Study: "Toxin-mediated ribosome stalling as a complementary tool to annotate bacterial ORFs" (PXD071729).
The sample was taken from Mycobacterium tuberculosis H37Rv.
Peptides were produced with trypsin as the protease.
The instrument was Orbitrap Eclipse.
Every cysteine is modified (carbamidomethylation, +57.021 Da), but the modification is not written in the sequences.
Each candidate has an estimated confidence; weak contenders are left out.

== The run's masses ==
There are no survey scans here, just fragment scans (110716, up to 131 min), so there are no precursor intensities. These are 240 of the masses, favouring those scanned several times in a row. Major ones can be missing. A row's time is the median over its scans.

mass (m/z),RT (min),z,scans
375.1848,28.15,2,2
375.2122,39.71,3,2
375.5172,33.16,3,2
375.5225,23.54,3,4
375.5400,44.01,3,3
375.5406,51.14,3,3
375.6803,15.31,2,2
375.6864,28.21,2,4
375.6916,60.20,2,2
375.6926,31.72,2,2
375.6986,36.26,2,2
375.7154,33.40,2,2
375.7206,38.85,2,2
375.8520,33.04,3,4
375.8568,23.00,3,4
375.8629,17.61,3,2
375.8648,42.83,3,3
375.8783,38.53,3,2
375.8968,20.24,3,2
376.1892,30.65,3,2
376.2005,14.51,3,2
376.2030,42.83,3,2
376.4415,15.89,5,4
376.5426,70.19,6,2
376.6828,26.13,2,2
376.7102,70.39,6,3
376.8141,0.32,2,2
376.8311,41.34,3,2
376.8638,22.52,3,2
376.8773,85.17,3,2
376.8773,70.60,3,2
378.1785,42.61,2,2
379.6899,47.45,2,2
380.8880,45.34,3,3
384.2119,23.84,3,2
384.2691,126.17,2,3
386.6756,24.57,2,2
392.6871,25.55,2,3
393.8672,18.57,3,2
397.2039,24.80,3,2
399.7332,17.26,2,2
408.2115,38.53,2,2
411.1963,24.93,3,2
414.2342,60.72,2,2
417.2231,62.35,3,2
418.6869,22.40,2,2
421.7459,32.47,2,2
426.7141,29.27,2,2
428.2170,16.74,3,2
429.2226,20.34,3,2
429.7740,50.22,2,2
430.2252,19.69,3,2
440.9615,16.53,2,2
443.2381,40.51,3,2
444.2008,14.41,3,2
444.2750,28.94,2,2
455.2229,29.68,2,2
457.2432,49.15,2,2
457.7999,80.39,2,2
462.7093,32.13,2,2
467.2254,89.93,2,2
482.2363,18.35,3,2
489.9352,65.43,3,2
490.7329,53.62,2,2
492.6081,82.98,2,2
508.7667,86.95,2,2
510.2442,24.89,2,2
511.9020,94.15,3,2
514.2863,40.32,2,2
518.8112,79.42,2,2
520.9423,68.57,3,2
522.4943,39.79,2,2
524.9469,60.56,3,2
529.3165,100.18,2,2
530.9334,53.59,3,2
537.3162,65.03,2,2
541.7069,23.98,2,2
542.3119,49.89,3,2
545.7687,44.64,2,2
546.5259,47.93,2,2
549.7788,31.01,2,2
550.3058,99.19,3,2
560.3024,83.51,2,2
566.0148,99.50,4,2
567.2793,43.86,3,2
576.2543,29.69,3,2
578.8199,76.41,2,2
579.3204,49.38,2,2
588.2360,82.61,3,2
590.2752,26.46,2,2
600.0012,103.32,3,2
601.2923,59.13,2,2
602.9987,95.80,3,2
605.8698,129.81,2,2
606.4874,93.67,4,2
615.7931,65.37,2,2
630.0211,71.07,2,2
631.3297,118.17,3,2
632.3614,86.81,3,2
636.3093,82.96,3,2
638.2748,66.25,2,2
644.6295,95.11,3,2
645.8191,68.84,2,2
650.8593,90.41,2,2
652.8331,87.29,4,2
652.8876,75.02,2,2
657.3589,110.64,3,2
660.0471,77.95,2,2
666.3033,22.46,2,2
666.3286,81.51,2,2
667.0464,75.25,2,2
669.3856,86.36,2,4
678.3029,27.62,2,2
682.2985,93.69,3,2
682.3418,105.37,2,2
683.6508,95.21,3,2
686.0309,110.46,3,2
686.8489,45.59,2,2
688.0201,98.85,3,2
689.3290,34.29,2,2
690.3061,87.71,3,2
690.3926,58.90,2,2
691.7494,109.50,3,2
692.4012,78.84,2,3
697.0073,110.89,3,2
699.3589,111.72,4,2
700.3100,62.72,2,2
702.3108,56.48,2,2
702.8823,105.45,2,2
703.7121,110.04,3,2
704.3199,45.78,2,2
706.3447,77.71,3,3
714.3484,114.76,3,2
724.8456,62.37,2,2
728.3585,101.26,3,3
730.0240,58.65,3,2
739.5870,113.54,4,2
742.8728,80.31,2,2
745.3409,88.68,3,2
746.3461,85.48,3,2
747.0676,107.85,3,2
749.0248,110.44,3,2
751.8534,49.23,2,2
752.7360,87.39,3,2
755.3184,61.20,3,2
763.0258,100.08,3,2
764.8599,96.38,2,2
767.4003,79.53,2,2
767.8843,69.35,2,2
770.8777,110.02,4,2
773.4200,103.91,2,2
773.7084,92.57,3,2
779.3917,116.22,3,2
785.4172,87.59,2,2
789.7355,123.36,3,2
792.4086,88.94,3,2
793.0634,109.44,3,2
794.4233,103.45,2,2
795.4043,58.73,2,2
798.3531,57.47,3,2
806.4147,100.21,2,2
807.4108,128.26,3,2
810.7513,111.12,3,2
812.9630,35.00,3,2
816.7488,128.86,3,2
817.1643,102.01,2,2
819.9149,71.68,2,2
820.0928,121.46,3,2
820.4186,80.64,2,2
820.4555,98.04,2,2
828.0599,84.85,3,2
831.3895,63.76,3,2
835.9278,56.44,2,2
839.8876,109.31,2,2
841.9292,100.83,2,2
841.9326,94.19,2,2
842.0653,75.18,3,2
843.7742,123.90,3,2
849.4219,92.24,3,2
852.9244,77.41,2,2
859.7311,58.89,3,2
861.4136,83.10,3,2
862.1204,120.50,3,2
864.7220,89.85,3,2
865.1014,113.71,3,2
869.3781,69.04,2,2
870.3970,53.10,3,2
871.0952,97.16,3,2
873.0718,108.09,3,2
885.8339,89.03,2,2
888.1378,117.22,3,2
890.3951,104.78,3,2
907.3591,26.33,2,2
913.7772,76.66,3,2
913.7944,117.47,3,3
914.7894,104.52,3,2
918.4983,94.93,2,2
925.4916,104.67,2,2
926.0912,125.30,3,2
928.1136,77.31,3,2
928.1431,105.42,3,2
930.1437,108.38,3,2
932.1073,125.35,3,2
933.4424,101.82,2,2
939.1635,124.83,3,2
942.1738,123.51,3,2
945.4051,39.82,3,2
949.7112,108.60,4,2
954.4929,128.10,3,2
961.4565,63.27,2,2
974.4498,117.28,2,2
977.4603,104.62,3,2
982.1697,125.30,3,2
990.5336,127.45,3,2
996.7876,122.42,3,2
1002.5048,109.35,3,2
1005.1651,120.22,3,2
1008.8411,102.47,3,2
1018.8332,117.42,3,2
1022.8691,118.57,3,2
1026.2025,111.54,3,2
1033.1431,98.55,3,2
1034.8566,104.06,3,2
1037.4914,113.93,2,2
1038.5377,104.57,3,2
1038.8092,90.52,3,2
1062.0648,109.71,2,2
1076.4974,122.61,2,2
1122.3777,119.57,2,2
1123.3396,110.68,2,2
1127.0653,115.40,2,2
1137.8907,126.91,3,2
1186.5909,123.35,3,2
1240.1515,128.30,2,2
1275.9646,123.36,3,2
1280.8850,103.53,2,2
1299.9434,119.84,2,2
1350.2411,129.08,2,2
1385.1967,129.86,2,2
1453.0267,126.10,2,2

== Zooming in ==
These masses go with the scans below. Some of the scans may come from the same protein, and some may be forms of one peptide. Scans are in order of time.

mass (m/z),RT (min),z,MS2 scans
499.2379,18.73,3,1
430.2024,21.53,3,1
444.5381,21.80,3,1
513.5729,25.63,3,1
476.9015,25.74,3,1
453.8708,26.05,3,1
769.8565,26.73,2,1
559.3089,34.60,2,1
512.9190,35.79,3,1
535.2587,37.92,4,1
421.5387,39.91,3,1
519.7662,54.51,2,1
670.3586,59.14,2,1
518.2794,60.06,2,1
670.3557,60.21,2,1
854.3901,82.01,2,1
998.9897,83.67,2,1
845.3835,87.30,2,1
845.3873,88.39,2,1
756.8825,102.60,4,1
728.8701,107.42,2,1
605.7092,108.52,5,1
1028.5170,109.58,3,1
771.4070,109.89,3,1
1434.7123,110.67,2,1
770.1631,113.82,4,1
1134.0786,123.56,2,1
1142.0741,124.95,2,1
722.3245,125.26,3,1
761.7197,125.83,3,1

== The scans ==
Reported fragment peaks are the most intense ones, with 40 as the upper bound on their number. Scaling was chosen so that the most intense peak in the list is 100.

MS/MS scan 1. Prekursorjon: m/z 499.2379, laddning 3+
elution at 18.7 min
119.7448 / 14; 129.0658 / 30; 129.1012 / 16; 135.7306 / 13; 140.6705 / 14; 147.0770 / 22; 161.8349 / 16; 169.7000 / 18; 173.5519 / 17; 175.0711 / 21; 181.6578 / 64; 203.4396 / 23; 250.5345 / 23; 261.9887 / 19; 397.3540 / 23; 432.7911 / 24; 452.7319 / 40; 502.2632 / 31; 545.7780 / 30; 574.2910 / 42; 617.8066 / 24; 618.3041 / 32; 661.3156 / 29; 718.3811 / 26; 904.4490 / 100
Fragment annotation: a2 at 147.0770, b2 at 175.0711, y9++ at 452.7319, y10++ at 502.2632, y11++ at 545.7780, y12++ at 574.2910, y13++ at 617.8066, y13++ iso1 at 618.3041, y14++ at 661.3156, y7 at 718.3811, y9 at 904.4490
Rank 1: SSSSGSVGESSSKGPR
Conf.: fairly confident, 90%
Source protein: Keratin, type I cytoskeletal 10 (KRT10, P13645, Homo sapiens) (or a close relative), a common contaminant

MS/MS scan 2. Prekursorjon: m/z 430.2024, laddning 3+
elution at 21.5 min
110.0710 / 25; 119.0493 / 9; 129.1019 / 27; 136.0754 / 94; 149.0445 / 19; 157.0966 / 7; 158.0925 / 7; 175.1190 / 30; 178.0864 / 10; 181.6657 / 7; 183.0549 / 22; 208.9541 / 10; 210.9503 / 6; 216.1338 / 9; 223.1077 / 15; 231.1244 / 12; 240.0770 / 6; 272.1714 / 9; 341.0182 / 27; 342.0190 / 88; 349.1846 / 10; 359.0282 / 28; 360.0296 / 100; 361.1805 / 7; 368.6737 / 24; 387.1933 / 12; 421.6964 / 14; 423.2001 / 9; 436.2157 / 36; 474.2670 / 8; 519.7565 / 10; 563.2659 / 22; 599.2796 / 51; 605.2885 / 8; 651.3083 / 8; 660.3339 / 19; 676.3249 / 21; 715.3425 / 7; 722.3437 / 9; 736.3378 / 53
Fragment annotation: Imm-H at 110.0710, Imm-Y at 136.0754, y1-NH3 at 158.0925, y1 at 175.1190, internal SK at 216.1338, a2 at 223.1077, y3 at 349.1846, y6++ at 368.6737, y4 at 436.2157, y9++ at 519.7565, y10++ at 563.2659, y5 at 599.2796, y6 at 736.3378
Rank 1: YSSSKHYSSSR
Conf.: confident, 99%
Source protein: Keratin, type I cytoskeletal 10 (KRT10, P13645, Homo sapiens) (or a close relative), a common contaminant

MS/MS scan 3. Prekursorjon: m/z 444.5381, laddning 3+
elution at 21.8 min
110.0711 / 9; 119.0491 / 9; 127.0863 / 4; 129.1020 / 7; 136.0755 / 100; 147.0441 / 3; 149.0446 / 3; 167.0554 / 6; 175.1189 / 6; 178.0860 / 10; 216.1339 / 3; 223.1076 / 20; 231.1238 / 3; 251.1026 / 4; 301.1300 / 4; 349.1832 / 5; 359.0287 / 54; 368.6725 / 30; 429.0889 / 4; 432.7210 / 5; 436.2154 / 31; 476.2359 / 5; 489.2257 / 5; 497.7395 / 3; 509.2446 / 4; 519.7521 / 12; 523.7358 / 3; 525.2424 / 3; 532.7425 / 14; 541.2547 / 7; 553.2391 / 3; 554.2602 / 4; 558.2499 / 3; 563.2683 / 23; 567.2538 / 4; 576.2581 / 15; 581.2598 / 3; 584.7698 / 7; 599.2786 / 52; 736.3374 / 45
Fragment annotation: Imm-H at 110.0711, Imm-Y at 136.0755, y1 at 175.1189, internal SK at 216.1339, internal YS-CO at 223.1076, internal YS at 251.1026, internal HY at 301.1300, y3 at 349.1832, y6++ at 368.6725, y7++ at 432.7210, y4 at 436.2154, y8++ at 476.2359, y9++ at 519.7521, y10-H2O++ at 554.2602, y10++ at 563.2683, y5 at 599.2786, y6 at 736.3374
Rank 1: [Carbamyl]-YSSSKHYSSSR
Conf.: tentative, 40%
Competing matches: YSSSK[Carbamyl]HYSSSR (doubtful, 35%)
Source protein: Keratin, type I cytoskeletal 10 (KRT10, P13645, Homo sapiens) (or a close relative), a common contaminant, if the peptide is right

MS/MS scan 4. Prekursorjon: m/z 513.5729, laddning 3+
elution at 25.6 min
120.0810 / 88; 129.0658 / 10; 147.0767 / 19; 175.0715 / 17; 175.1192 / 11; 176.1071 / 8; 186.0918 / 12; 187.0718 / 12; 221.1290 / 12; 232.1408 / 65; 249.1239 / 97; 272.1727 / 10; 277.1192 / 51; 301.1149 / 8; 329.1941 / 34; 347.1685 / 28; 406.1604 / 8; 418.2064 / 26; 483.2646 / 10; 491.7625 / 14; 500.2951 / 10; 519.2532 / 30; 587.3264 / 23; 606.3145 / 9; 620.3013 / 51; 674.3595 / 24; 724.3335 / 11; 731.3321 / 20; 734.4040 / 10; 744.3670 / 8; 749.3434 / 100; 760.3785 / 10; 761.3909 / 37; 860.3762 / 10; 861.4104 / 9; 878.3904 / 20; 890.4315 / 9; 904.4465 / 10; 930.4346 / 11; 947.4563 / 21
Compared with scan 1, the neutral mass is about 43.00 Da heavier. Recurring here: that scan's b2. Moved by the same mass: scan 1's y7 to 761.3909, y9 to 947.4563.
Fragment annotation: a2 at 147.0767, b2 at 175.0715, y1 at 175.1192, y2 at 272.1727, y3 at 329.1941, b5 at 406.1604, y4-NH3 at 483.2646, y4 at 500.2951, y5 at 587.3264, y6 at 674.3595, y7-NH3 at 744.3670, y7 at 761.3909, y8 at 890.4315, y9-NH3 at 930.4346, y9 at 947.4563
Rank 1: SSSSGSVGESSSK[Carbamyl]GPR
Conf.: fairly confident, 90%
Source protein: Keratin, type I cytoskeletal 10 (KRT10, P13645, Homo sapiens) (or a close relative), a common contaminant

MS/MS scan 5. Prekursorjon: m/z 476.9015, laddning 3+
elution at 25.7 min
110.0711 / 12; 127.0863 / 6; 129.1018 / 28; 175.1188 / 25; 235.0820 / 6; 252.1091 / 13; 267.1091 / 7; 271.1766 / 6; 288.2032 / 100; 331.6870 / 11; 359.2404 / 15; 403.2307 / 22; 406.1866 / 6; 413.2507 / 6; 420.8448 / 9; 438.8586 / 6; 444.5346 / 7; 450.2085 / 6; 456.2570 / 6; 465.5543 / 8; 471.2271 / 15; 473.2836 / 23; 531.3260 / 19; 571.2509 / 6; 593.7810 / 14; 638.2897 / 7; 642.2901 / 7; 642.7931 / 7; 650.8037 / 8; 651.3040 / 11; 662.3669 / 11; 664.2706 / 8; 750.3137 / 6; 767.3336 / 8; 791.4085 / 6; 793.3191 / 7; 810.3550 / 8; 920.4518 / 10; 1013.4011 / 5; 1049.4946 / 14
Fragment annotation: Imm-H at 110.0711, y1 at 175.1188, internal NH at 252.1091, internal HE at 267.1091, y2-NH3 at 271.1766, y2 at 288.2032, y5++ at 331.6870, y3 at 403.2307, p-NH3+++ at 471.2271, y4 at 531.3260, b9++ at 571.2509, y9++ at 593.7810, b5 at 638.2897, y10-NH3++ at 642.2901, y10-NH3++ iso1 at 642.7931, y10++ at 650.8037, y10++ iso1 at 651.3040, y5 at 662.3669, b6-NH3 at 750.3137, b6 at 767.3336, y6 at 791.4085, y7 at 920.4518, y8 at 1049.4946
Rank 1: KNHEEEMKDLR
Conf.: confident, 99%
Source protein: Keratin, type I cytoskeletal 10 (KRT10, P13645, Homo sapiens) (or a close relative), a common contaminant

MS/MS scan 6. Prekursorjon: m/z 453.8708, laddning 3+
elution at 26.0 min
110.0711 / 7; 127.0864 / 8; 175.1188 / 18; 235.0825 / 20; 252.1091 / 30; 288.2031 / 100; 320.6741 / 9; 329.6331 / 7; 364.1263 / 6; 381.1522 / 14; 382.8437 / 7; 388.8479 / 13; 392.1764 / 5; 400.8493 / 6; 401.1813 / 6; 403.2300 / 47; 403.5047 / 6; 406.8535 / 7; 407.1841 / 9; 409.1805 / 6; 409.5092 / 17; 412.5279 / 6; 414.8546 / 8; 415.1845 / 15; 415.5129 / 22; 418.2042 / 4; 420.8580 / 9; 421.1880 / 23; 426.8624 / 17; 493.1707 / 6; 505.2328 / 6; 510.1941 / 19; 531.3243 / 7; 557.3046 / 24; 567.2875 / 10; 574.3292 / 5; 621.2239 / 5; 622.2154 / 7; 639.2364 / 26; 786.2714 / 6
Relative to scan 5, the neutral mass is about 69.09 Da lighter. Shared peaks include scan 5's y1, y2 and y3.
Fragment annotation: Imm-H at 110.0711, y1 at 175.1188, b2-NH3 at 235.0825, b2 at 252.1091, y2 at 288.2031, b3-NH3 at 364.1263, b3 at 381.1522, y3 at 403.2300, b4-NH3 at 493.1707, b4 at 510.1941, y4-NH3 at 557.3046, y4 at 574.3292, b5-H2O at 621.2239, b5-NH3 at 622.2154, b5 at 639.2364, b6 at 786.2714
Rank 1: NHEEEM[Oxidation]K[Carbamyl]DLR
Conf.: fairly confident, 90%
Source protein: Keratin, type I cytoskeletal 10 (KRT10, P13645, Homo sapiens) (or a close relative), a common contaminant

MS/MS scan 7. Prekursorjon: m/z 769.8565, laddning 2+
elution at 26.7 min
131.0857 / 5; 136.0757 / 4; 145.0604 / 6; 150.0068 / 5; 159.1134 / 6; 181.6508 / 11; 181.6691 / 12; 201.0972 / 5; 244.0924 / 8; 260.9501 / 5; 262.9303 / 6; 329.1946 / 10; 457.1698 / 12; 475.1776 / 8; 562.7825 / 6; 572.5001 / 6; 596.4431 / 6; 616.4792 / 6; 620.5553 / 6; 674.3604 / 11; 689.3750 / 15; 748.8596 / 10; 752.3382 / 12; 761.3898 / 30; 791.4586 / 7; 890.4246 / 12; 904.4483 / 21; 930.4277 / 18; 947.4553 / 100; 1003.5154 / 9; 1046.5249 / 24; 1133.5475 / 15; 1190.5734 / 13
The same neutral mass as scan 4, in a different charge state. Shared peaks include that scan's y3, y6, y7, y8 and y9.
Fragment annotation: internal SG at 145.0604, b3-H2O at 244.0924, y3 at 329.1946, b6-H2O at 475.1776, y6 at 674.3604, y7 at 761.3898, y8 at 890.4246, y9-NH3 at 930.4277, y9 at 947.4553, y10 at 1046.5249, y11 at 1133.5475, y12 at 1190.5734
Rank 1: SSSSGSVGESSSK[Carbamyl]GPR
Conf.: fairly confident, 90%
Source protein: Keratin, type I cytoskeletal 10 (KRT10, P13645, Homo sapiens) (or a close relative), a common contaminant

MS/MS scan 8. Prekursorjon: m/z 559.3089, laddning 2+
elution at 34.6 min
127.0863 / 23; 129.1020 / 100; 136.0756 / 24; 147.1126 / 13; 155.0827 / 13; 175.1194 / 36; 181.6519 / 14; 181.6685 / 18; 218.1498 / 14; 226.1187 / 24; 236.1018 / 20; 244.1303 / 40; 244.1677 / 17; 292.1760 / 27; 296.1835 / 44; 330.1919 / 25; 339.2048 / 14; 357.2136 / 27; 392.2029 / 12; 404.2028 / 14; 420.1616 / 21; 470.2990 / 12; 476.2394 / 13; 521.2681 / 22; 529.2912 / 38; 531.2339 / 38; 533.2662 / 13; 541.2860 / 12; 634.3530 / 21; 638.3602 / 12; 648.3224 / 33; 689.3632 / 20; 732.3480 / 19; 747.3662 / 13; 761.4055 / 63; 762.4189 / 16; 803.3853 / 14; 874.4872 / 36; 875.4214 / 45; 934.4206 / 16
Fragment annotation: y1-H2O at 129.1020, y1 at 147.1126, y2 at 218.1498, b2-H2O at 226.1187, b2 at 244.1303, b3-H2O at 339.2048, b3 at 357.2136, b4 at 470.2990, y4 at 476.2394, y6 at 648.3224, y7 at 761.4055, y8 at 874.4872
Rank 1: DKILTAEEAK
Conf.: confident, 99%
Source protein: ATP-dependent Clp protease proteolytic subunit 2 (clpP2, P9WPC3)

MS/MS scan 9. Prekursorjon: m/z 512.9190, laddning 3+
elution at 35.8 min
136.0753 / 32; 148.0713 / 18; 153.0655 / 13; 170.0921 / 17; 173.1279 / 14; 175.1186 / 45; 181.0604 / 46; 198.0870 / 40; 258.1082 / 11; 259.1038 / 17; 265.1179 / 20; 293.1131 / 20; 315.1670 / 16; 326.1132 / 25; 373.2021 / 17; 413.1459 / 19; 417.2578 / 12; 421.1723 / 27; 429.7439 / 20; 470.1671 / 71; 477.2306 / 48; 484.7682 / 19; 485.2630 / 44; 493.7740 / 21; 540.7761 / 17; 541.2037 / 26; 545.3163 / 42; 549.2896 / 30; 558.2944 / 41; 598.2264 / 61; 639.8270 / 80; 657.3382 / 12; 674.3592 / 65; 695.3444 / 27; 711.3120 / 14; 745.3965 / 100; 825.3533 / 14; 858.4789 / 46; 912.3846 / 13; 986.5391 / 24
Fragment annotation: Imm-Y at 136.0753, internal EQ at 258.1082, b2 at 259.1038, internal YE-CO at 265.1179, internal YE at 293.1131, y6++ at 373.2021, y3 at 417.2578, internal QYE at 421.1723, y7++ at 429.7439, y8-H2O++ at 484.7682, y8-NH3++ at 485.2630, y8++ at 493.7740, y4 at 545.3163, y9-H2O++ at 549.2896, y9++ at 558.2944, y10++ at 639.8270, y5-NH3 at 657.3382, y5 at 674.3592, y11-NH3++ at 695.3444, y6 at 745.3965, y7 at 858.4789, y8 at 986.5391
Rank 1: [Carbamyl]-SQYEQLAEQNRK
Conf.: leaning, 80%
Source protein: Keratin, type I cytoskeletal 10 (KRT10, P13645, Homo sapiens) (or a close relative), a common contaminant, if the peptide is right

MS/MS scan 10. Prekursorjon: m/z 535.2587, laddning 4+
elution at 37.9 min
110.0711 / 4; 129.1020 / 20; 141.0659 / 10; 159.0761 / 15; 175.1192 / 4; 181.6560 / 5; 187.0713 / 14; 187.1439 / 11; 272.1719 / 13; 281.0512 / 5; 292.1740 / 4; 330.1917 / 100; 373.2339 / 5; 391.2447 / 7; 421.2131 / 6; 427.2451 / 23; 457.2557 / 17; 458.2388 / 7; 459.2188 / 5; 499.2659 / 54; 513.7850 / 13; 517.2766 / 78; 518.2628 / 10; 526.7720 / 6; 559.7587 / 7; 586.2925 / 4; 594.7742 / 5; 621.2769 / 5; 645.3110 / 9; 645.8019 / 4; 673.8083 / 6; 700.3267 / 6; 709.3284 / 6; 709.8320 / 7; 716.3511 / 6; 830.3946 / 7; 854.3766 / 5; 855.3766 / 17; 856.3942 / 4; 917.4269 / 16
Fragment annotation: Imm-H at 110.0711, y1 at 175.1192, y2 at 272.1719, y4 at 458.2388, y10++ at 559.7587, y5 at 586.2925, y11++ at 645.3110, y12++ at 709.8320
Rank 1: IKEWYEK[Carbamyl]HGNSHQGEPR
Conf.: tentative, 40%
Source protein: Keratin, type I cytoskeletal 10 (KRT10, P13645, Homo sapiens) (or a close relative), a common contaminant, if the peptide is right

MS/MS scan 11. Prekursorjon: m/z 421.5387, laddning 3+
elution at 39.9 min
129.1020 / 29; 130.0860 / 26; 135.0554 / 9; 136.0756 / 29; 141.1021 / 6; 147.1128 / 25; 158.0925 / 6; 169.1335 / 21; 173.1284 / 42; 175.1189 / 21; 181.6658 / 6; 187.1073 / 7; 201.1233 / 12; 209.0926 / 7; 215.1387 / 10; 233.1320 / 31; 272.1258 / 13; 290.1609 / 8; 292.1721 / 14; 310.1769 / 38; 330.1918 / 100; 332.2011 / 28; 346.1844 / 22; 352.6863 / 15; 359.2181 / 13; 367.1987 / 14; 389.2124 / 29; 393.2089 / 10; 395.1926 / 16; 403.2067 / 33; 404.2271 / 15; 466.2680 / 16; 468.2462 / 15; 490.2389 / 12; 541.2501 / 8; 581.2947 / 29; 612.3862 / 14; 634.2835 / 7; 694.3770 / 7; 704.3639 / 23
Fragment annotation: y1-NH3 at 158.0925, a2 at 173.1284, y1 at 175.1189, b2 at 201.1233, y4 at 346.1844, y5 at 403.2067, y6 at 490.2389, y8 at 634.2835
Rank 1: SLLEGEGSSGGGGR
Conf.: fairly confident, 90%
Source protein: Keratin, type I cytoskeletal 10 (KRT10, P13645, Homo sapiens) (or a close relative), a common contaminant

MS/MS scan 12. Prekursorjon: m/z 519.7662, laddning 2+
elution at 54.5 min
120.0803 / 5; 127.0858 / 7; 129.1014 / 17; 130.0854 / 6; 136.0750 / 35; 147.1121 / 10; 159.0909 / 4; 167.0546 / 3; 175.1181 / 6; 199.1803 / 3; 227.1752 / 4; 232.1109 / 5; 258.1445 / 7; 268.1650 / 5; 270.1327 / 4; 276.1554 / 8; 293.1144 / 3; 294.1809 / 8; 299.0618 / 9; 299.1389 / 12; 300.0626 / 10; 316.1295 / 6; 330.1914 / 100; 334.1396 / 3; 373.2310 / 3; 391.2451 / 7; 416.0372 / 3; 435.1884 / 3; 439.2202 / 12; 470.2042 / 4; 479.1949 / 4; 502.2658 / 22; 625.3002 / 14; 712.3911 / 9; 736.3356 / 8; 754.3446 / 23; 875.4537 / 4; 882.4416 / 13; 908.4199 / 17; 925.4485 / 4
Fragment annotation: y1-H2O at 129.1014, y1-NH3 at 130.0854, Imm-Y at 136.0750, y1 at 147.1121, Imm-W at 159.0909, y2-H2O at 258.1445, b2-NH3 at 268.1650, y2 at 276.1554, y3 at 439.2202, internal EWY at 479.1949, y4 at 625.3002, y5-H2O at 736.3356, y5 at 754.3446, y6-NH3 at 908.4199, y6 at 925.4485
Rank 1: IK[Carbamyl]EWYEK
Conf.: fairly confident, 85%
Source protein: Keratin, type I cytoskeletal 10 (KRT10, P13645, Homo sapiens) (or a close relative), a common contaminant

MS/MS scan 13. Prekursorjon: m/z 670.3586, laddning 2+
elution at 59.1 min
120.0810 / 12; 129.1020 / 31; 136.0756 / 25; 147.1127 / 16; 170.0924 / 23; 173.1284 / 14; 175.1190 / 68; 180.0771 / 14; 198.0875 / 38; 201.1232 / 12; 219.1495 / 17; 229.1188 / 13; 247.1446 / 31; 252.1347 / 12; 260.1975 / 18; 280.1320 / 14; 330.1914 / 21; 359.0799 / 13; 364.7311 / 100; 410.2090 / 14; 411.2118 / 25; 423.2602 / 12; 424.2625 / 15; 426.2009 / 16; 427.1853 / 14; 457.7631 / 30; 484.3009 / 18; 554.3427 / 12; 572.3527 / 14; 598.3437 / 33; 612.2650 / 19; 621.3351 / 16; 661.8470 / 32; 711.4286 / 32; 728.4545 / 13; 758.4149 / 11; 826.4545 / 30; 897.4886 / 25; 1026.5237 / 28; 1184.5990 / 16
Fragment annotation: a2 at 170.0924, y1 at 175.1190, b2-H2O at 180.0771, b2 at 198.0875, internal VE-CO at 201.1232, internal VE at 229.1188, b3-NH3 at 280.1320, y6++ at 364.7311, b4 at 426.2009, y8++ at 457.7631, y4-NH3 at 484.3009, y5-NH3 at 598.3437, b6 at 612.2650, p-NH3++ at 661.8470, y6-NH3 at 711.4286, y6 at 728.4545, y7-NH3 at 826.4545, y8-NH3 at 897.4886, y9-NH3 at 1026.5237
Rank 1: QS[Dehydrated]VEADINGLRR
Conf.: tentative, 40%
Source protein: Keratin, type I cytoskeletal 10 (KRT10, P13645, Homo sapiens) (or a close relative), a common contaminant, if the peptide is right

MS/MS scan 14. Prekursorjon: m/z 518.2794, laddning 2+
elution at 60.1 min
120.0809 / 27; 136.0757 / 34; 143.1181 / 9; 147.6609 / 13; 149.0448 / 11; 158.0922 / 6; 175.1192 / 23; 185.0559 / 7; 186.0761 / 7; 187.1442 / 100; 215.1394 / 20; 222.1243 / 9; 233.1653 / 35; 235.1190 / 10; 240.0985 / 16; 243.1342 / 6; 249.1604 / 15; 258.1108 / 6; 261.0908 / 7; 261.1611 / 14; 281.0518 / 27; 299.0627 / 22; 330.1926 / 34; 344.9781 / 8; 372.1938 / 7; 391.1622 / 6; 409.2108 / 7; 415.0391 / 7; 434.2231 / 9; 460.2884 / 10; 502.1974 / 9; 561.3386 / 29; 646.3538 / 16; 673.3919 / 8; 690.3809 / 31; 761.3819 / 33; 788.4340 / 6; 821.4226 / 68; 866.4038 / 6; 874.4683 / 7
Fragment annotation: y1-NH3 at 158.0922, y1 at 175.1192, a2 at 187.1442, b2 at 215.1394, y4 at 460.2884, y5 at 561.3386, y6 at 690.3809, y7 at 821.4226
Rank 1: TLMETTLAR
Conf.: confident, 99%
Source protein: ATP-dependent Clp protease proteolytic subunit 2 (clpP2, P9WPC3)

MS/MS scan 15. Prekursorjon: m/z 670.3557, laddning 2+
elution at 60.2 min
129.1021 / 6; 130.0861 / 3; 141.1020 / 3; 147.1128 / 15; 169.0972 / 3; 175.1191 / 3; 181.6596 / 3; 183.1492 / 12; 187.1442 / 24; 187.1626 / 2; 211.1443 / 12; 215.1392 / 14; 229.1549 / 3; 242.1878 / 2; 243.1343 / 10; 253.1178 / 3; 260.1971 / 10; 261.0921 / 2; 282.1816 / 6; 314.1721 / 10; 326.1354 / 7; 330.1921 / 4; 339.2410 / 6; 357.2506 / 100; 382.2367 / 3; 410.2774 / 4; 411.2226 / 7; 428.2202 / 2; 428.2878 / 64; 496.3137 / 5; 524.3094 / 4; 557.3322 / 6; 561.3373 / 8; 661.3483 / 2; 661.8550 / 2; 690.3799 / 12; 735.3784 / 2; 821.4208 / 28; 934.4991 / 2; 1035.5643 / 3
Fragment annotation: y1 at 175.1191, y5 at 561.3373, y6 at 690.3799, y7 at 821.4208, y8 at 934.4991
Rank 1: M[Oxidation]RTLMETTLAR as its M+1 isotope
Conf.: fairly confident, 85%
Source protein: ATP-dependent Clp protease proteolytic subunit 2 (clpP2, P9WPC3)

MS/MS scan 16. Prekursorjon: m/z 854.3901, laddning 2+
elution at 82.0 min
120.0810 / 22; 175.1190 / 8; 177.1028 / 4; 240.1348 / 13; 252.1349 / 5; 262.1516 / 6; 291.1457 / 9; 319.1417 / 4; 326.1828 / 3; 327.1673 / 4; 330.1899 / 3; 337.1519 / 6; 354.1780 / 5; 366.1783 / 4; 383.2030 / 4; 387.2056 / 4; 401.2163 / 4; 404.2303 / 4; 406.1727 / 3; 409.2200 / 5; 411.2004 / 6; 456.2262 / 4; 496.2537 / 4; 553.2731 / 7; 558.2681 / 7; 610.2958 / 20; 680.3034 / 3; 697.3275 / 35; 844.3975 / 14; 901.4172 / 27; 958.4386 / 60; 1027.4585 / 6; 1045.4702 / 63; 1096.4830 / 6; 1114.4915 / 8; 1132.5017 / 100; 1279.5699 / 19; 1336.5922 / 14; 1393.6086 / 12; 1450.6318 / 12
Fragment annotation: Imm-F at 120.0810, y1 at 175.1190, b3-H2O at 240.1348, y2 at 262.1516, internal GGGF at 319.1417, b5-H2O at 354.1780, y3 at 409.2200, b6-H2O at 411.2004, y4 at 496.2537, y5 at 553.2731, b7-H2O at 558.2681, y6 at 610.2958, y7-NH3 at 680.3034, y7 at 697.3275, y8 at 844.3975, y9 at 901.4172, y10 at 958.4386, y11-H2O at 1027.4585, y11 at 1045.4702, y12-H2O at 1114.4915, y12 at 1132.5017, y13 at 1279.5699, y14 at 1336.5922, y15 at 1393.6086, y16 at 1450.6318
Rank 1: GSLGGGFSSGGFSGGSFSR
Conf.: confident, 99%
Source protein: Keratin, type I cytoskeletal 10 (KRT10, P13645, Homo sapiens) (or a close relative), a common contaminant

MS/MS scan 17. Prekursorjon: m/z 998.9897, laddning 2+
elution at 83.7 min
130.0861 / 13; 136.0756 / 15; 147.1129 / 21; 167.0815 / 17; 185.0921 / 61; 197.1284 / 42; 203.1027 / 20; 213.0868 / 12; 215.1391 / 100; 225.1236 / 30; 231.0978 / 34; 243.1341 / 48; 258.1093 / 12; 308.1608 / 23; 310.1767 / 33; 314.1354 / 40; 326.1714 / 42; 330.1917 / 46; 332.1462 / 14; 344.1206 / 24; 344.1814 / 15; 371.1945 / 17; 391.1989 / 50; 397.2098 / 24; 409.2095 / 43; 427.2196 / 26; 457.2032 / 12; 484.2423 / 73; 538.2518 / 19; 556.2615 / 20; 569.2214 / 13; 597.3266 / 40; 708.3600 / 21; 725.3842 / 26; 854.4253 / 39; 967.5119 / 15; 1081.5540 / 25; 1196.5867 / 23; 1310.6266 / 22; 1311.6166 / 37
Fragment annotation: y1-NH3 at 130.0861, Imm-Y at 136.0756, y1 at 147.1129, internal TT-H2O at 185.0921, internal TT at 203.1027, internal TE-H2O at 213.0868, a2 at 215.1391, b2-H2O at 225.1236, internal TE at 231.0978, b2 at 243.1341, internal EQ at 258.1093, y2 at 310.1767, internal TTE-H2O at 314.1354, b3-H2O at 326.1714, internal TTE at 332.1462, internal DNN at 344.1206, b3 at 344.1814, internal IEQ at 371.1945, y3 at 397.2098, b4-H2O at 427.2196, internal IDNN at 457.2032, y4 at 484.2423, b5-H2O at 556.2615, y5 at 597.3266, y6-NH3 at 708.3600, y6 at 725.3842, y7 at 854.4253, y8 at 967.5119, y9 at 1081.5540, y11 at 1310.6266
Rank 1: ELTTEIDNNIEQISSYK
Conf.: confident, 98%
Source protein: Keratin, type I cytoskeletal 10 (KRT10, P13645, Homo sapiens) (or a close relative), a common contaminant

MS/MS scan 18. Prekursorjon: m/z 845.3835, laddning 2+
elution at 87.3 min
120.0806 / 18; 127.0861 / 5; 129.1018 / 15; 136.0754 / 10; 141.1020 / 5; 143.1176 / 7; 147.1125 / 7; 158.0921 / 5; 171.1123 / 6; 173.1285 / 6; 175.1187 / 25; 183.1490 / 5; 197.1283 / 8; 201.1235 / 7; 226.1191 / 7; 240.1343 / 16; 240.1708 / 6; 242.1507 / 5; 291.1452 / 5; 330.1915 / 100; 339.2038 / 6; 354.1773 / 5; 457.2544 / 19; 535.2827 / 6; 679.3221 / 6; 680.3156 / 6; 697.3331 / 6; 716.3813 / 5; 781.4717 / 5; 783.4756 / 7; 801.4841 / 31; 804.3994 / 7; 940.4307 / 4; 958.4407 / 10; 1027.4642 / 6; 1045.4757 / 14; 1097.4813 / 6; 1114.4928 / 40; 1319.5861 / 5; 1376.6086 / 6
Fragment annotation: Imm-F at 120.0806, y1-NH3 at 158.0921, y1 at 175.1187, b3-H2O at 240.1343, b5-H2O at 354.1773, y7-H2O at 679.3221, y7 at 697.3331, y10-H2O at 940.4307, y10 at 958.4407, y11-H2O at 1027.4642, y11 at 1045.4757, y12-NH3 at 1097.4813, y12 at 1114.4928
Rank 1: GSLGGGFS[Dehydrated]SGGFSGGSFSR
Conf.: doubtful, 35%
Source protein: Keratin, type I cytoskeletal 10 (KRT10, P13645, Homo sapiens) (or a close relative), a common contaminant, if the peptide is right

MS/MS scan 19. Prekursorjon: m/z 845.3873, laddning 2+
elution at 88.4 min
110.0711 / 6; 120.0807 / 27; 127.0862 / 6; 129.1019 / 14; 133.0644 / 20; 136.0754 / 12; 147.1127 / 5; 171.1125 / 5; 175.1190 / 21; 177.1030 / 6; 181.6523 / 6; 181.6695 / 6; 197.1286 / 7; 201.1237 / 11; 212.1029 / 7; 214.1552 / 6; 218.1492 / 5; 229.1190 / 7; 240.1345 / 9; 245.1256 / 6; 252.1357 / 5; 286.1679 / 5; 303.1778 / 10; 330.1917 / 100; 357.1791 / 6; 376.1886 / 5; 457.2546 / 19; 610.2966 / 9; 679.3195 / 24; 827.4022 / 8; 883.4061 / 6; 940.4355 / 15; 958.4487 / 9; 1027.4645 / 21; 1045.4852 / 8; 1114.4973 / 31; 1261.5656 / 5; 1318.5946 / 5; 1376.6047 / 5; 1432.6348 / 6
Fragment annotation: no ion series assigned
Rank 1: unknown

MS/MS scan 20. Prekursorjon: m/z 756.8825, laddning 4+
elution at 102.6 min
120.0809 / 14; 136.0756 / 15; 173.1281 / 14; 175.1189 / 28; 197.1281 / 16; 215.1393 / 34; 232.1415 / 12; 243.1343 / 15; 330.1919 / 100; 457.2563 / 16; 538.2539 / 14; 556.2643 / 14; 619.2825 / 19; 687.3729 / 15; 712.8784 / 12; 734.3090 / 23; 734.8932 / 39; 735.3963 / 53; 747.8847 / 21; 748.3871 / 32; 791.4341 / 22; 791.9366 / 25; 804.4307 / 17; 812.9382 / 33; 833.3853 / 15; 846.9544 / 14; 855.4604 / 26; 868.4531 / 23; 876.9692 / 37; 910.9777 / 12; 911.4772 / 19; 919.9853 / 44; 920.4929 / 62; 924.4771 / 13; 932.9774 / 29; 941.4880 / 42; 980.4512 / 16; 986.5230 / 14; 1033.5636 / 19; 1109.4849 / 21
Fragment annotation: Imm-Y at 136.0756, y1 at 175.1189, a2 at 215.1393, b2 at 243.1343, b5-H2O at 556.2643, y11++ at 712.8784, y12-NH3++ at 747.8847, y12-NH3++ iso1 at 748.3871, y13-NH3++ at 804.4307, y13++ at 812.9382, y14-NH3++ at 868.4531, y14++ at 876.9692, y15-NH3++ at 932.9774, y15++ at 941.4880, y8-NH3 at 986.5230
Rank 1: ELTTEIDNNIEQISSYK[Carbamyl]SEITELRR
Conf.: doubtful, 25%
Source protein: Keratin, type I cytoskeletal 10 (KRT10, P13645, Homo sapiens) (or a close relative), a common contaminant, if the peptide is right

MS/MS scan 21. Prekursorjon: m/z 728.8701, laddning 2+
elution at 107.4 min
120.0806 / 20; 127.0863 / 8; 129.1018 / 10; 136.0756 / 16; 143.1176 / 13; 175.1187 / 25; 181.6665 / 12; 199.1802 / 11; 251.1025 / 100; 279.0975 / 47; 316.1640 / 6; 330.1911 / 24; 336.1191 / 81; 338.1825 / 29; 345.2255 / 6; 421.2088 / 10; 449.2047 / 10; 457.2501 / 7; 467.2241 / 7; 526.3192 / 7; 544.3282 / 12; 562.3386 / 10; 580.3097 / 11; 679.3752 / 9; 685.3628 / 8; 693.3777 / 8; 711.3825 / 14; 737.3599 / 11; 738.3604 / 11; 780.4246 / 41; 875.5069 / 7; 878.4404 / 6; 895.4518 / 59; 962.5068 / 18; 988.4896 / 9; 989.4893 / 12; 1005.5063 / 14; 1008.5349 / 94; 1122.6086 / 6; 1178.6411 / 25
Fragment annotation: Imm-Y at 136.0756, y1 at 175.1187, a2 at 251.1025, b2 at 279.0975, b3 at 336.1191, y2 at 338.1825, a4 at 421.2088, b4 at 449.2047, y3 at 467.2241, y4 at 580.3097, y5 at 679.3752, y6 at 780.4246, y7 at 895.4518, y8 at 1008.5349, y10 at 1178.6411
Rank 1: DYGIIDTVLEYR
Conf.: confident, 99%
Source protein: ATP-dependent Clp protease proteolytic subunit 2 (clpP2, P9WPC3)

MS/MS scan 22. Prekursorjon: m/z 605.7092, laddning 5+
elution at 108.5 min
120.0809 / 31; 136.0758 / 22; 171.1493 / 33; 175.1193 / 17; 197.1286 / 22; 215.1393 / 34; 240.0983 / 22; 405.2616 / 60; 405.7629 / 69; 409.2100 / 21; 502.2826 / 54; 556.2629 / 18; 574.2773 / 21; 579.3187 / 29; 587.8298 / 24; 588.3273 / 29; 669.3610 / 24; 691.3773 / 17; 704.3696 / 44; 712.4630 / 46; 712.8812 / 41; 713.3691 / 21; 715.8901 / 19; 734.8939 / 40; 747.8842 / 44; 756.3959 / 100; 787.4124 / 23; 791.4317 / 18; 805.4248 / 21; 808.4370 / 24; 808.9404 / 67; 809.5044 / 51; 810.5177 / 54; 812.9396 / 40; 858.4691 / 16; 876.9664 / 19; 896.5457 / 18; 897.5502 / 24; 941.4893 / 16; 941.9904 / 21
Fragment annotation: Imm-Y at 136.0758, y1 at 175.1193, a2 at 215.1393, y8++ at 502.2826, b5-H2O at 556.2629, b5 at 574.2773, y9-NH3++ at 579.3187, y9++ at 587.8298, y9++ iso1 at 588.3273, y10++ at 669.3610, y11-NH3++ at 704.3696, y11++ at 712.8812, y12-NH3++ at 747.8842, y12++ at 756.3959, y13++ at 812.9396, y14++ at 876.9664, y15++ at 941.4893, y15++ iso1 at 941.9904
Rank 1: ELTTEIDNNIEQISSYK[Carbamyl]SEITELRR
Conf.: tentative, 40%
Source protein: Keratin, type I cytoskeletal 10 (KRT10, P13645, Homo sapiens) (or a close relative), a common contaminant, if the peptide is right

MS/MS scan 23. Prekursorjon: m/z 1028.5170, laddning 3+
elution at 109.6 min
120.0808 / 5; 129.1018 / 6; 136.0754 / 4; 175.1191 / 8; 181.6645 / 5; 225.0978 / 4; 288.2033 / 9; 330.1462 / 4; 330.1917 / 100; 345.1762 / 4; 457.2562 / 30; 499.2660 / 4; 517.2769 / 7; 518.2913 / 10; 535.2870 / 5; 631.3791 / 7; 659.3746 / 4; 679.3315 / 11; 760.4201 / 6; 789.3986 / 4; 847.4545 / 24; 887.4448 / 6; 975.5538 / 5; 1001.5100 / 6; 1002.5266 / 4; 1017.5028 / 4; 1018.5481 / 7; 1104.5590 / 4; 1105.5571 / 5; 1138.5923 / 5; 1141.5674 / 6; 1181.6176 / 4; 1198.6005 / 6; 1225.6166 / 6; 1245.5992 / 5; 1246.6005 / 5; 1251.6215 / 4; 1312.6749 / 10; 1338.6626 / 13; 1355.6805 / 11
Fragment annotation: Imm-Y at 136.0754, y1 at 175.1191, y2 at 288.2033, b3 at 345.1762, y4 at 518.2913, y5 at 631.3791, y6 at 760.4201, b7 at 789.3986, y7 at 847.4545, b9 at 1017.5028, y8 at 1018.5481, y9 at 1181.6176, b11 at 1245.5992, b11 iso1 at 1246.6005, y10-NH3 at 1251.6215, y11-NH3 at 1338.6626, y11 at 1355.6805
Rank 1: SKELTTEIDNNIEQISSYK[Carbamyl]SEITELR
Conf.: fairly confident, 90%
Source protein: Keratin, type I cytoskeletal 10 (KRT10, P13645, Homo sapiens) (or a close relative), a common contaminant

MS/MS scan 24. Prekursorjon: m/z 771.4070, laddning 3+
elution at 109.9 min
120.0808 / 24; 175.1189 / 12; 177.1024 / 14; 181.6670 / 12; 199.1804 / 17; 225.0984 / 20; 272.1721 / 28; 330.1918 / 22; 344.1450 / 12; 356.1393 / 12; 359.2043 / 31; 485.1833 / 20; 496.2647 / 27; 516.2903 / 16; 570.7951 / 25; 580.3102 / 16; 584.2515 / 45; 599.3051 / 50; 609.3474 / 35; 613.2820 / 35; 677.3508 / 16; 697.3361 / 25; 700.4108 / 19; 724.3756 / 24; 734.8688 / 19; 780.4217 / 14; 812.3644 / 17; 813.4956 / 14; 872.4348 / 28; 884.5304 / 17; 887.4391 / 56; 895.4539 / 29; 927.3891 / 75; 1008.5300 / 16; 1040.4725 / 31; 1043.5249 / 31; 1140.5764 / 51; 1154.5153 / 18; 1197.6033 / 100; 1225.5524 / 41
Against scan 21, this peptide measures about 855.47 Da heavier. Recurring here: that scan's y1, y4, y6, y7 and y8.
Fragment annotation: y1 at 175.1189, a2 at 199.1804, y8-NH3++ at 496.2647, y4 at 580.3102, y6 at 780.4217, y7 at 895.4539, y8 at 1008.5300, y18++ at 1043.5249
Rank 1: ILTAEEAKDYGIIDTVLEYR
Conf.: fairly confident, 90%
Source protein: ATP-dependent Clp protease proteolytic subunit 2 (clpP2, P9WPC3)
Likely co-fragmented peptide: SHMEVLDDLNAIGFANGVGPGVYDIHSPR, charge 4, m/z 770.88; its peaks: b2 at 225.0984, y2 at 272.1721, b3 at 356.1393, y3 at 359.2043, b4 at 485.1833, b5 at 584.2515, y5 at 609.3474, b6 at 697.3361, y6 at 724.3756, b7 at 812.3644, y7 at 887.4391, b8 at 927.3891, b9 at 1040.4725, y10 at 1140.5764, b10 at 1154.5153, y11 at 1197.6033, b11 at 1225.5524

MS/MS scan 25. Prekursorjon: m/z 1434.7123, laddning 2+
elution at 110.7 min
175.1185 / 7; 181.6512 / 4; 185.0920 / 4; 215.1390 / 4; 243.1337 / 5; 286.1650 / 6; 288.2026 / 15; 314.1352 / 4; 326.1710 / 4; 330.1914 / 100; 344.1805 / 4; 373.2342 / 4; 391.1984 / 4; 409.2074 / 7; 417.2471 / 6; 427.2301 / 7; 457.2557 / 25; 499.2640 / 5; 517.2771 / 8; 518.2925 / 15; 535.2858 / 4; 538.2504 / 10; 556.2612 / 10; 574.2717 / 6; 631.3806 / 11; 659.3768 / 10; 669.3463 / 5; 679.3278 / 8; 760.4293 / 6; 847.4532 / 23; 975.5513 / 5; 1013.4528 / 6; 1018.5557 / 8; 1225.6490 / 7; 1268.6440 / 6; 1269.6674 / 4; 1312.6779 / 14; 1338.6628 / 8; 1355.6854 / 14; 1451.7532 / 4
Compared with scan 23, the neutral mass is about 215.12 Da lighter. Shared peaks include that scan's y1, y2, y4, y5, y6, y7, y8 and y11. Shifted by that mass: that scan's b7 to 574.2717 (b5 here).
Fragment annotation: y1 at 175.1185, a2 at 215.1390, b2 at 243.1337, y2 at 288.2026, b3-H2O at 326.1710, b3 at 344.1805, y3 at 417.2471, y4 at 518.2925, b5-H2O at 556.2612, b5 at 574.2717, y5 at 631.3806, b6-H2O at 669.3463, y6 at 760.4293, y7 at 847.4532, b9-NH3 at 1013.4528, y8 at 1018.5557, y10 at 1268.6440, y11-NH3 at 1338.6628, y11 at 1355.6854, y12-NH3 at 1451.7532
Rank 1: ELTTEIDNNIEQISSYK[Carbamyl]SEITELR
Conf.: fairly confident, 85%
Source protein: Keratin, type I cytoskeletal 10 (KRT10, P13645, Homo sapiens) (or a close relative), a common contaminant

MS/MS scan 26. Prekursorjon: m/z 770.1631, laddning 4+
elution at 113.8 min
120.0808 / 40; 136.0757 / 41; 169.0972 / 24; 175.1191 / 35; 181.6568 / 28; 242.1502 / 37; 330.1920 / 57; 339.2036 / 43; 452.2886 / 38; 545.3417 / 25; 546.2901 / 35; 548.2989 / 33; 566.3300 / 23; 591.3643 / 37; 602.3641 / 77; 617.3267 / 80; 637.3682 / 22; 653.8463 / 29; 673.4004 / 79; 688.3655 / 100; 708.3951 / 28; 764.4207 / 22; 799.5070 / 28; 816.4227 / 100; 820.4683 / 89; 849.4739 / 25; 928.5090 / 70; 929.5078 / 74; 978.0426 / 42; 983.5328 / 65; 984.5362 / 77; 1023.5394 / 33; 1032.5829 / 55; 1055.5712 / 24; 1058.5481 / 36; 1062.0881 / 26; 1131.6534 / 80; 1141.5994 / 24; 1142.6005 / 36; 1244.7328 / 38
Fragment annotation: Imm-F at 120.0808, y1 at 175.1191, internal IQ at 242.1502, y4 at 546.2901, b11++ at 566.3300, b5 at 591.3643, y5 at 617.3267, y6 at 688.3655, y7 at 816.4227, y8 at 929.5078, y18++ at 1023.5394, b10 at 1032.5829, y9 at 1058.5481, b11 at 1131.6534, b12 at 1244.7328
Rank 1: VLIHQPSLSGVIQGQFSDLEIQAAEIER
Conf.: fairly confident, 90%
Source protein: ATP-dependent Clp protease proteolytic subunit 2 (clpP2, P9WPC3)

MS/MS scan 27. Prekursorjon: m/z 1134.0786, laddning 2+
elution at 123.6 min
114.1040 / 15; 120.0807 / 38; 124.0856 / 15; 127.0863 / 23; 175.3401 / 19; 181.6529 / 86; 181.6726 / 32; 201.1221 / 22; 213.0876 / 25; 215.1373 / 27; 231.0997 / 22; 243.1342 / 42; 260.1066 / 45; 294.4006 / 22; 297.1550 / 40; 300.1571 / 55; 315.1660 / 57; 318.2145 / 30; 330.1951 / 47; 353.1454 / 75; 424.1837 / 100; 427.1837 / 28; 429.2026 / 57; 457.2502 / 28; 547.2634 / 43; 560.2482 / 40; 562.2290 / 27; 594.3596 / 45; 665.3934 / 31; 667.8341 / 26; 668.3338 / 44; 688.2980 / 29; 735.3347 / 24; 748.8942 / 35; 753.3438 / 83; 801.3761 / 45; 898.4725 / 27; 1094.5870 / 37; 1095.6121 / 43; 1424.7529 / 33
Fragment annotation: b3 at 300.1571, y2 at 318.2145, b4 at 429.2026, b5 at 560.2482, y4 at 594.3596, y5 at 665.3934, b6 at 688.2980, b7 at 801.3761
Rank 1: ADLEMQIESLTEELAYLKK[Carbamyl]
Conf.: doubtful, 35%
Competing matches: ADLEMQIESLTEELAYLK[Carbamyl]K (doubtful, 5%)
Source protein: Keratin, type I cytoskeletal 10 (KRT10, P13645, Homo sapiens) (or a close relative), a common contaminant, if the peptide is right

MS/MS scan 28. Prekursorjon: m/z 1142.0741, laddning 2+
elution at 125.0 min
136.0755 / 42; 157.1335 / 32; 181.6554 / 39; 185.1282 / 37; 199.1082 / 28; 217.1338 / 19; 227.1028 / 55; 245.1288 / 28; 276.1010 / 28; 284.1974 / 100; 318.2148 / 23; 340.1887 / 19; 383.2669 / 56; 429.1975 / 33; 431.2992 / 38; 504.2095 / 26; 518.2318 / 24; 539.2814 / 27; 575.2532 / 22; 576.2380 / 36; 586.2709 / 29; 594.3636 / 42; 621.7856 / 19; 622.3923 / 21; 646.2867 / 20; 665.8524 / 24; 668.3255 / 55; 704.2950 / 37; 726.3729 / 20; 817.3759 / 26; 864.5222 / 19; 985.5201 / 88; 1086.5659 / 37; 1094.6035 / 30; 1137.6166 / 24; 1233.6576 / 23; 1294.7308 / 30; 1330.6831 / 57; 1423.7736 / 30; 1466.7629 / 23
Fragment annotation: Imm-Y at 136.0755, y2 at 318.2148, b4 at 429.1975, y3 at 431.2992, internal LEM[Oxidation]Q at 518.2318, b5 at 576.2380, y4 at 594.3636, b6 at 704.2950, b7 at 817.3759, y9 at 1137.6166, y12 at 1466.7629
Rank 1: ADLEM[Oxidation]QIESLTEELAYLK[Carbamyl]K
Conf.: doubtful, 20%
Competing matches: ADLEM[Oxidation]QIESLTEELAYLKK[Carbamyl] (doubtful, 15%)
Source protein: Keratin, type I cytoskeletal 10 (KRT10, P13645, Homo sapiens) (or a close relative), a common contaminant, if the peptide is right

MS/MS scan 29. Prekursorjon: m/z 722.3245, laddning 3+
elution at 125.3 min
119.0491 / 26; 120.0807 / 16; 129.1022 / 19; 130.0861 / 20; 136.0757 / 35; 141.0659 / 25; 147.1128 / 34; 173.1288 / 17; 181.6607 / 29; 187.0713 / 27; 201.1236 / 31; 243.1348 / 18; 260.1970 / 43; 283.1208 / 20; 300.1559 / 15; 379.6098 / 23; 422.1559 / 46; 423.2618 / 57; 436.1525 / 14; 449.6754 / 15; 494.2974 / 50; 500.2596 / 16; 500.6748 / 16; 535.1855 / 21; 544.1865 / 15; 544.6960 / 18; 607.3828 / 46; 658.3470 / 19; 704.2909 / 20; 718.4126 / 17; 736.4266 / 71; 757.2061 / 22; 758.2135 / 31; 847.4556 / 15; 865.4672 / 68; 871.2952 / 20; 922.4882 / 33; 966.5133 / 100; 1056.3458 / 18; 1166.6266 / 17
Fragment annotation: y1-H2O at 129.1022, y1-NH3 at 130.0861, Imm-Y at 136.0757, y1 at 147.1128, internal SL-CO at 173.1288, b2 at 187.0713, internal SL at 201.1236, internal IE at 243.1348, y2 at 260.1970, b3 at 300.1559, y3 at 423.2618, y4 at 494.2974, y5 at 607.3828, y6-H2O at 718.4126, y6 at 736.4266, b6 at 757.2061, y7-H2O at 847.4556, y7 at 865.4672, y8 at 966.5133, y10 at 1166.6266
Rank 1: ADLEM[Oxidation]QIESLTEELAYLK plus an iron(III) ion in place of three protons (+52.911 Da), site not determined
Conf.: fairly confident, 90%
Source protein: Keratin, type I cytoskeletal 10 (KRT10, P13645, Homo sapiens) (or a close relative), a common contaminant

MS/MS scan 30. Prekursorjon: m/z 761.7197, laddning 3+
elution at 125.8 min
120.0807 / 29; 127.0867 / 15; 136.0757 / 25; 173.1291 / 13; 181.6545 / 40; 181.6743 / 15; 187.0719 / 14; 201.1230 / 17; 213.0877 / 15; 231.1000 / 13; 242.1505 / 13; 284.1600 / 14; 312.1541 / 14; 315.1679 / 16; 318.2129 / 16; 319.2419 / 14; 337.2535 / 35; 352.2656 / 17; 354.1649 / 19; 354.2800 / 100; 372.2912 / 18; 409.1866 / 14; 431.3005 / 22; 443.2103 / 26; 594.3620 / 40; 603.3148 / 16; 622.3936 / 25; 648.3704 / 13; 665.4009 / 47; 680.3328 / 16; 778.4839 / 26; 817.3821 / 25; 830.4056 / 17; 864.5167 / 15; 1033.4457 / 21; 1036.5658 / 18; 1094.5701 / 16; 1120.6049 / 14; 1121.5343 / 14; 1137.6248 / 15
Fragment annotation: Imm-Y at 136.0757, b2 at 187.0719, y2 at 318.2129, y3 at 431.3005, y4 at 594.3620, y5-NH3 at 648.3704, y5 at 665.4009, y6 at 778.4839, b7 at 817.3821, b9 at 1033.4457, y8 at 1036.5658, y9-NH3 at 1120.6049, y9 at 1137.6248
Rank 1: ADLEM[Oxidation]QIESLTEELAYLK[Carbamyl]K
Conf.: leaning, 70%
Competing matches: ADLEM[Oxidation]QIESLTEELAYLKK[Carbamyl] (doubtful, 20%)
Source protein: Keratin, type I cytoskeletal 10 (KRT10, P13645, Homo sapiens) (or a close relative), a common contaminant

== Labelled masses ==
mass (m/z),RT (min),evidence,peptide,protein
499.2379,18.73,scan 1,SSSSGSVGESSSKGPR,"KRT10 of Homo sapiens (or a close relative), a contaminant"
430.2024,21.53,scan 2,YSSSKHYSSSR,"KRT10 of Homo sapiens (or a close relative), a contaminant"
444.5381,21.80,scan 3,[Carbamyl]-YSSSKHYSSSR (only a guess),"KRT10 of Homo sapiens (or a close relative), a contaminant, if the peptide is right"
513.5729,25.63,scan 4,SSSSGSVGESSSK[Carbamyl]GPR,"KRT10 of Homo sapiens (or a close relative), a contaminant"
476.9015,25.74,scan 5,KNHEEEMKDLR,"KRT10 of Homo sapiens (or a close relative), a contaminant"
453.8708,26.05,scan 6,NHEEEM[Oxidation]K[Carbamyl]DLR,"KRT10 of Homo sapiens (or a close relative), a contaminant"
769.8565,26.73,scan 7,SSSSGSVGESSSK[Carbamyl]GPR,"KRT10 of Homo sapiens (or a close relative), a contaminant"
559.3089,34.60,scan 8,DKILTAEEAK,clpP2
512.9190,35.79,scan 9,[Carbamyl]-SQYEQLAEQNRK (uncertain),"KRT10 of Homo sapiens (or a close relative), a contaminant, if the peptide is right"
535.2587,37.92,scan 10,IKEWYEK[Carbamyl]HGNSHQGEPR (only a guess),"KRT10 of Homo sapiens (or a close relative), a contaminant, if the peptide is right"
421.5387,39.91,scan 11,SLLEGEGSSGGGGR,"KRT10 of Homo sapiens (or a close relative), a contaminant"
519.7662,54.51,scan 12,IK[Carbamyl]EWYEK,"KRT10 of Homo sapiens (or a close relative), a contaminant"
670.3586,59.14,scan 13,QS[Dehydrated]VEADINGLRR (only a guess),"KRT10 of Homo sapiens (or a close relative), a contaminant, if the peptide is right"
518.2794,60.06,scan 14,TLMETTLAR,clpP2
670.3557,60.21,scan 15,M[Oxidation]RTLMETTLAR as its M+1 isotope,clpP2
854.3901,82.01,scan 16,GSLGGGFSSGGFSGGSFSR,"KRT10 of Homo sapiens (or a close relative), a contaminant"
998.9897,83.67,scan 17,ELTTEIDNNIEQISSYK,"KRT10 of Homo sapiens (or a close relative), a contaminant"
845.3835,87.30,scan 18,GSLGGGFS[Dehydrated]SGGFSGGSFSR (only a guess),"KRT10 of Homo sapiens (or a close relative), a contaminant, if the peptide is right"
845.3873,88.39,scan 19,no label,-
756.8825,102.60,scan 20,ELTTEIDNNIEQISSYK[Carbamyl]SEITELRR (only a guess),"KRT10 of Homo sapiens (or a close relative), a contaminant, if the peptide is right"
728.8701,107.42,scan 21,DYGIIDTVLEYR,clpP2
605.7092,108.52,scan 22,ELTTEIDNNIEQISSYK[Carbamyl]SEITELRR (only a guess),"KRT10 of Homo sapiens (or a close relative), a contaminant, if the peptide is right"
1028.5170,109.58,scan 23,SKELTTEIDNNIEQISSYK[Carbamyl]SEITELR,"KRT10 of Homo sapiens (or a close relative), a contaminant"
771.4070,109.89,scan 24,ILTAEEAKDYGIIDTVLEYR,clpP2
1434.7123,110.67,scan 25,ELTTEIDNNIEQISSYK[Carbamyl]SEITELR,"KRT10 of Homo sapiens (or a close relative), a contaminant"
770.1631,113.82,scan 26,VLIHQPSLSGVIQGQFSDLEIQAAEIER,clpP2
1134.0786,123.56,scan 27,ADLEMQIESLTEELAYLKK[Carbamyl] (only a guess),"KRT10 of Homo sapiens (or a close relative), a contaminant, if the peptide is right"
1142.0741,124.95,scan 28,ADLEM[Oxidation]QIESLTEELAYLK[Carbamyl]K (only a guess),"KRT10 of Homo sapiens (or a close relative), a contaminant, if the peptide is right"
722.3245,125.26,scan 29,ADLEM[Oxidation]QIESLTEELAYLK + an iron(III) ion in place of three protons (+52.911 Da) (site open),"KRT10 of Homo sapiens (or a close relative), a contaminant"
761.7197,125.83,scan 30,ADLEM[Oxidation]QIESLTEELAYLK[Carbamyl]K (site uncertain),"KRT10 of Homo sapiens (or a close relative), a contaminant"

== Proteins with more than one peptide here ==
- Scans 1, 2, 4, 5, 6, 7, 11, 12, 16, 17, 23, 25, 29 and 30: 12 peptides of Keratin, type I cytoskeletal 10 (KRT10, P13645, Homo sapiens), a common contaminant. These scans cover residues 5-15, 41-59, 178-184, 267-295, 344-369, 451-464 and 568-583 of its 584 residues. Scans 3, 9, 10, 13, 18, 20, 22, 27 and 28 may belong here too.
- Scans 8, 14, 15, 21, 24 and 26: 6 peptides of ATP-dependent Clp protease proteolytic subunit 2 (clpP2, P9WPC3). These scans cover residues 132-170 and 186-207 of its 214 residues.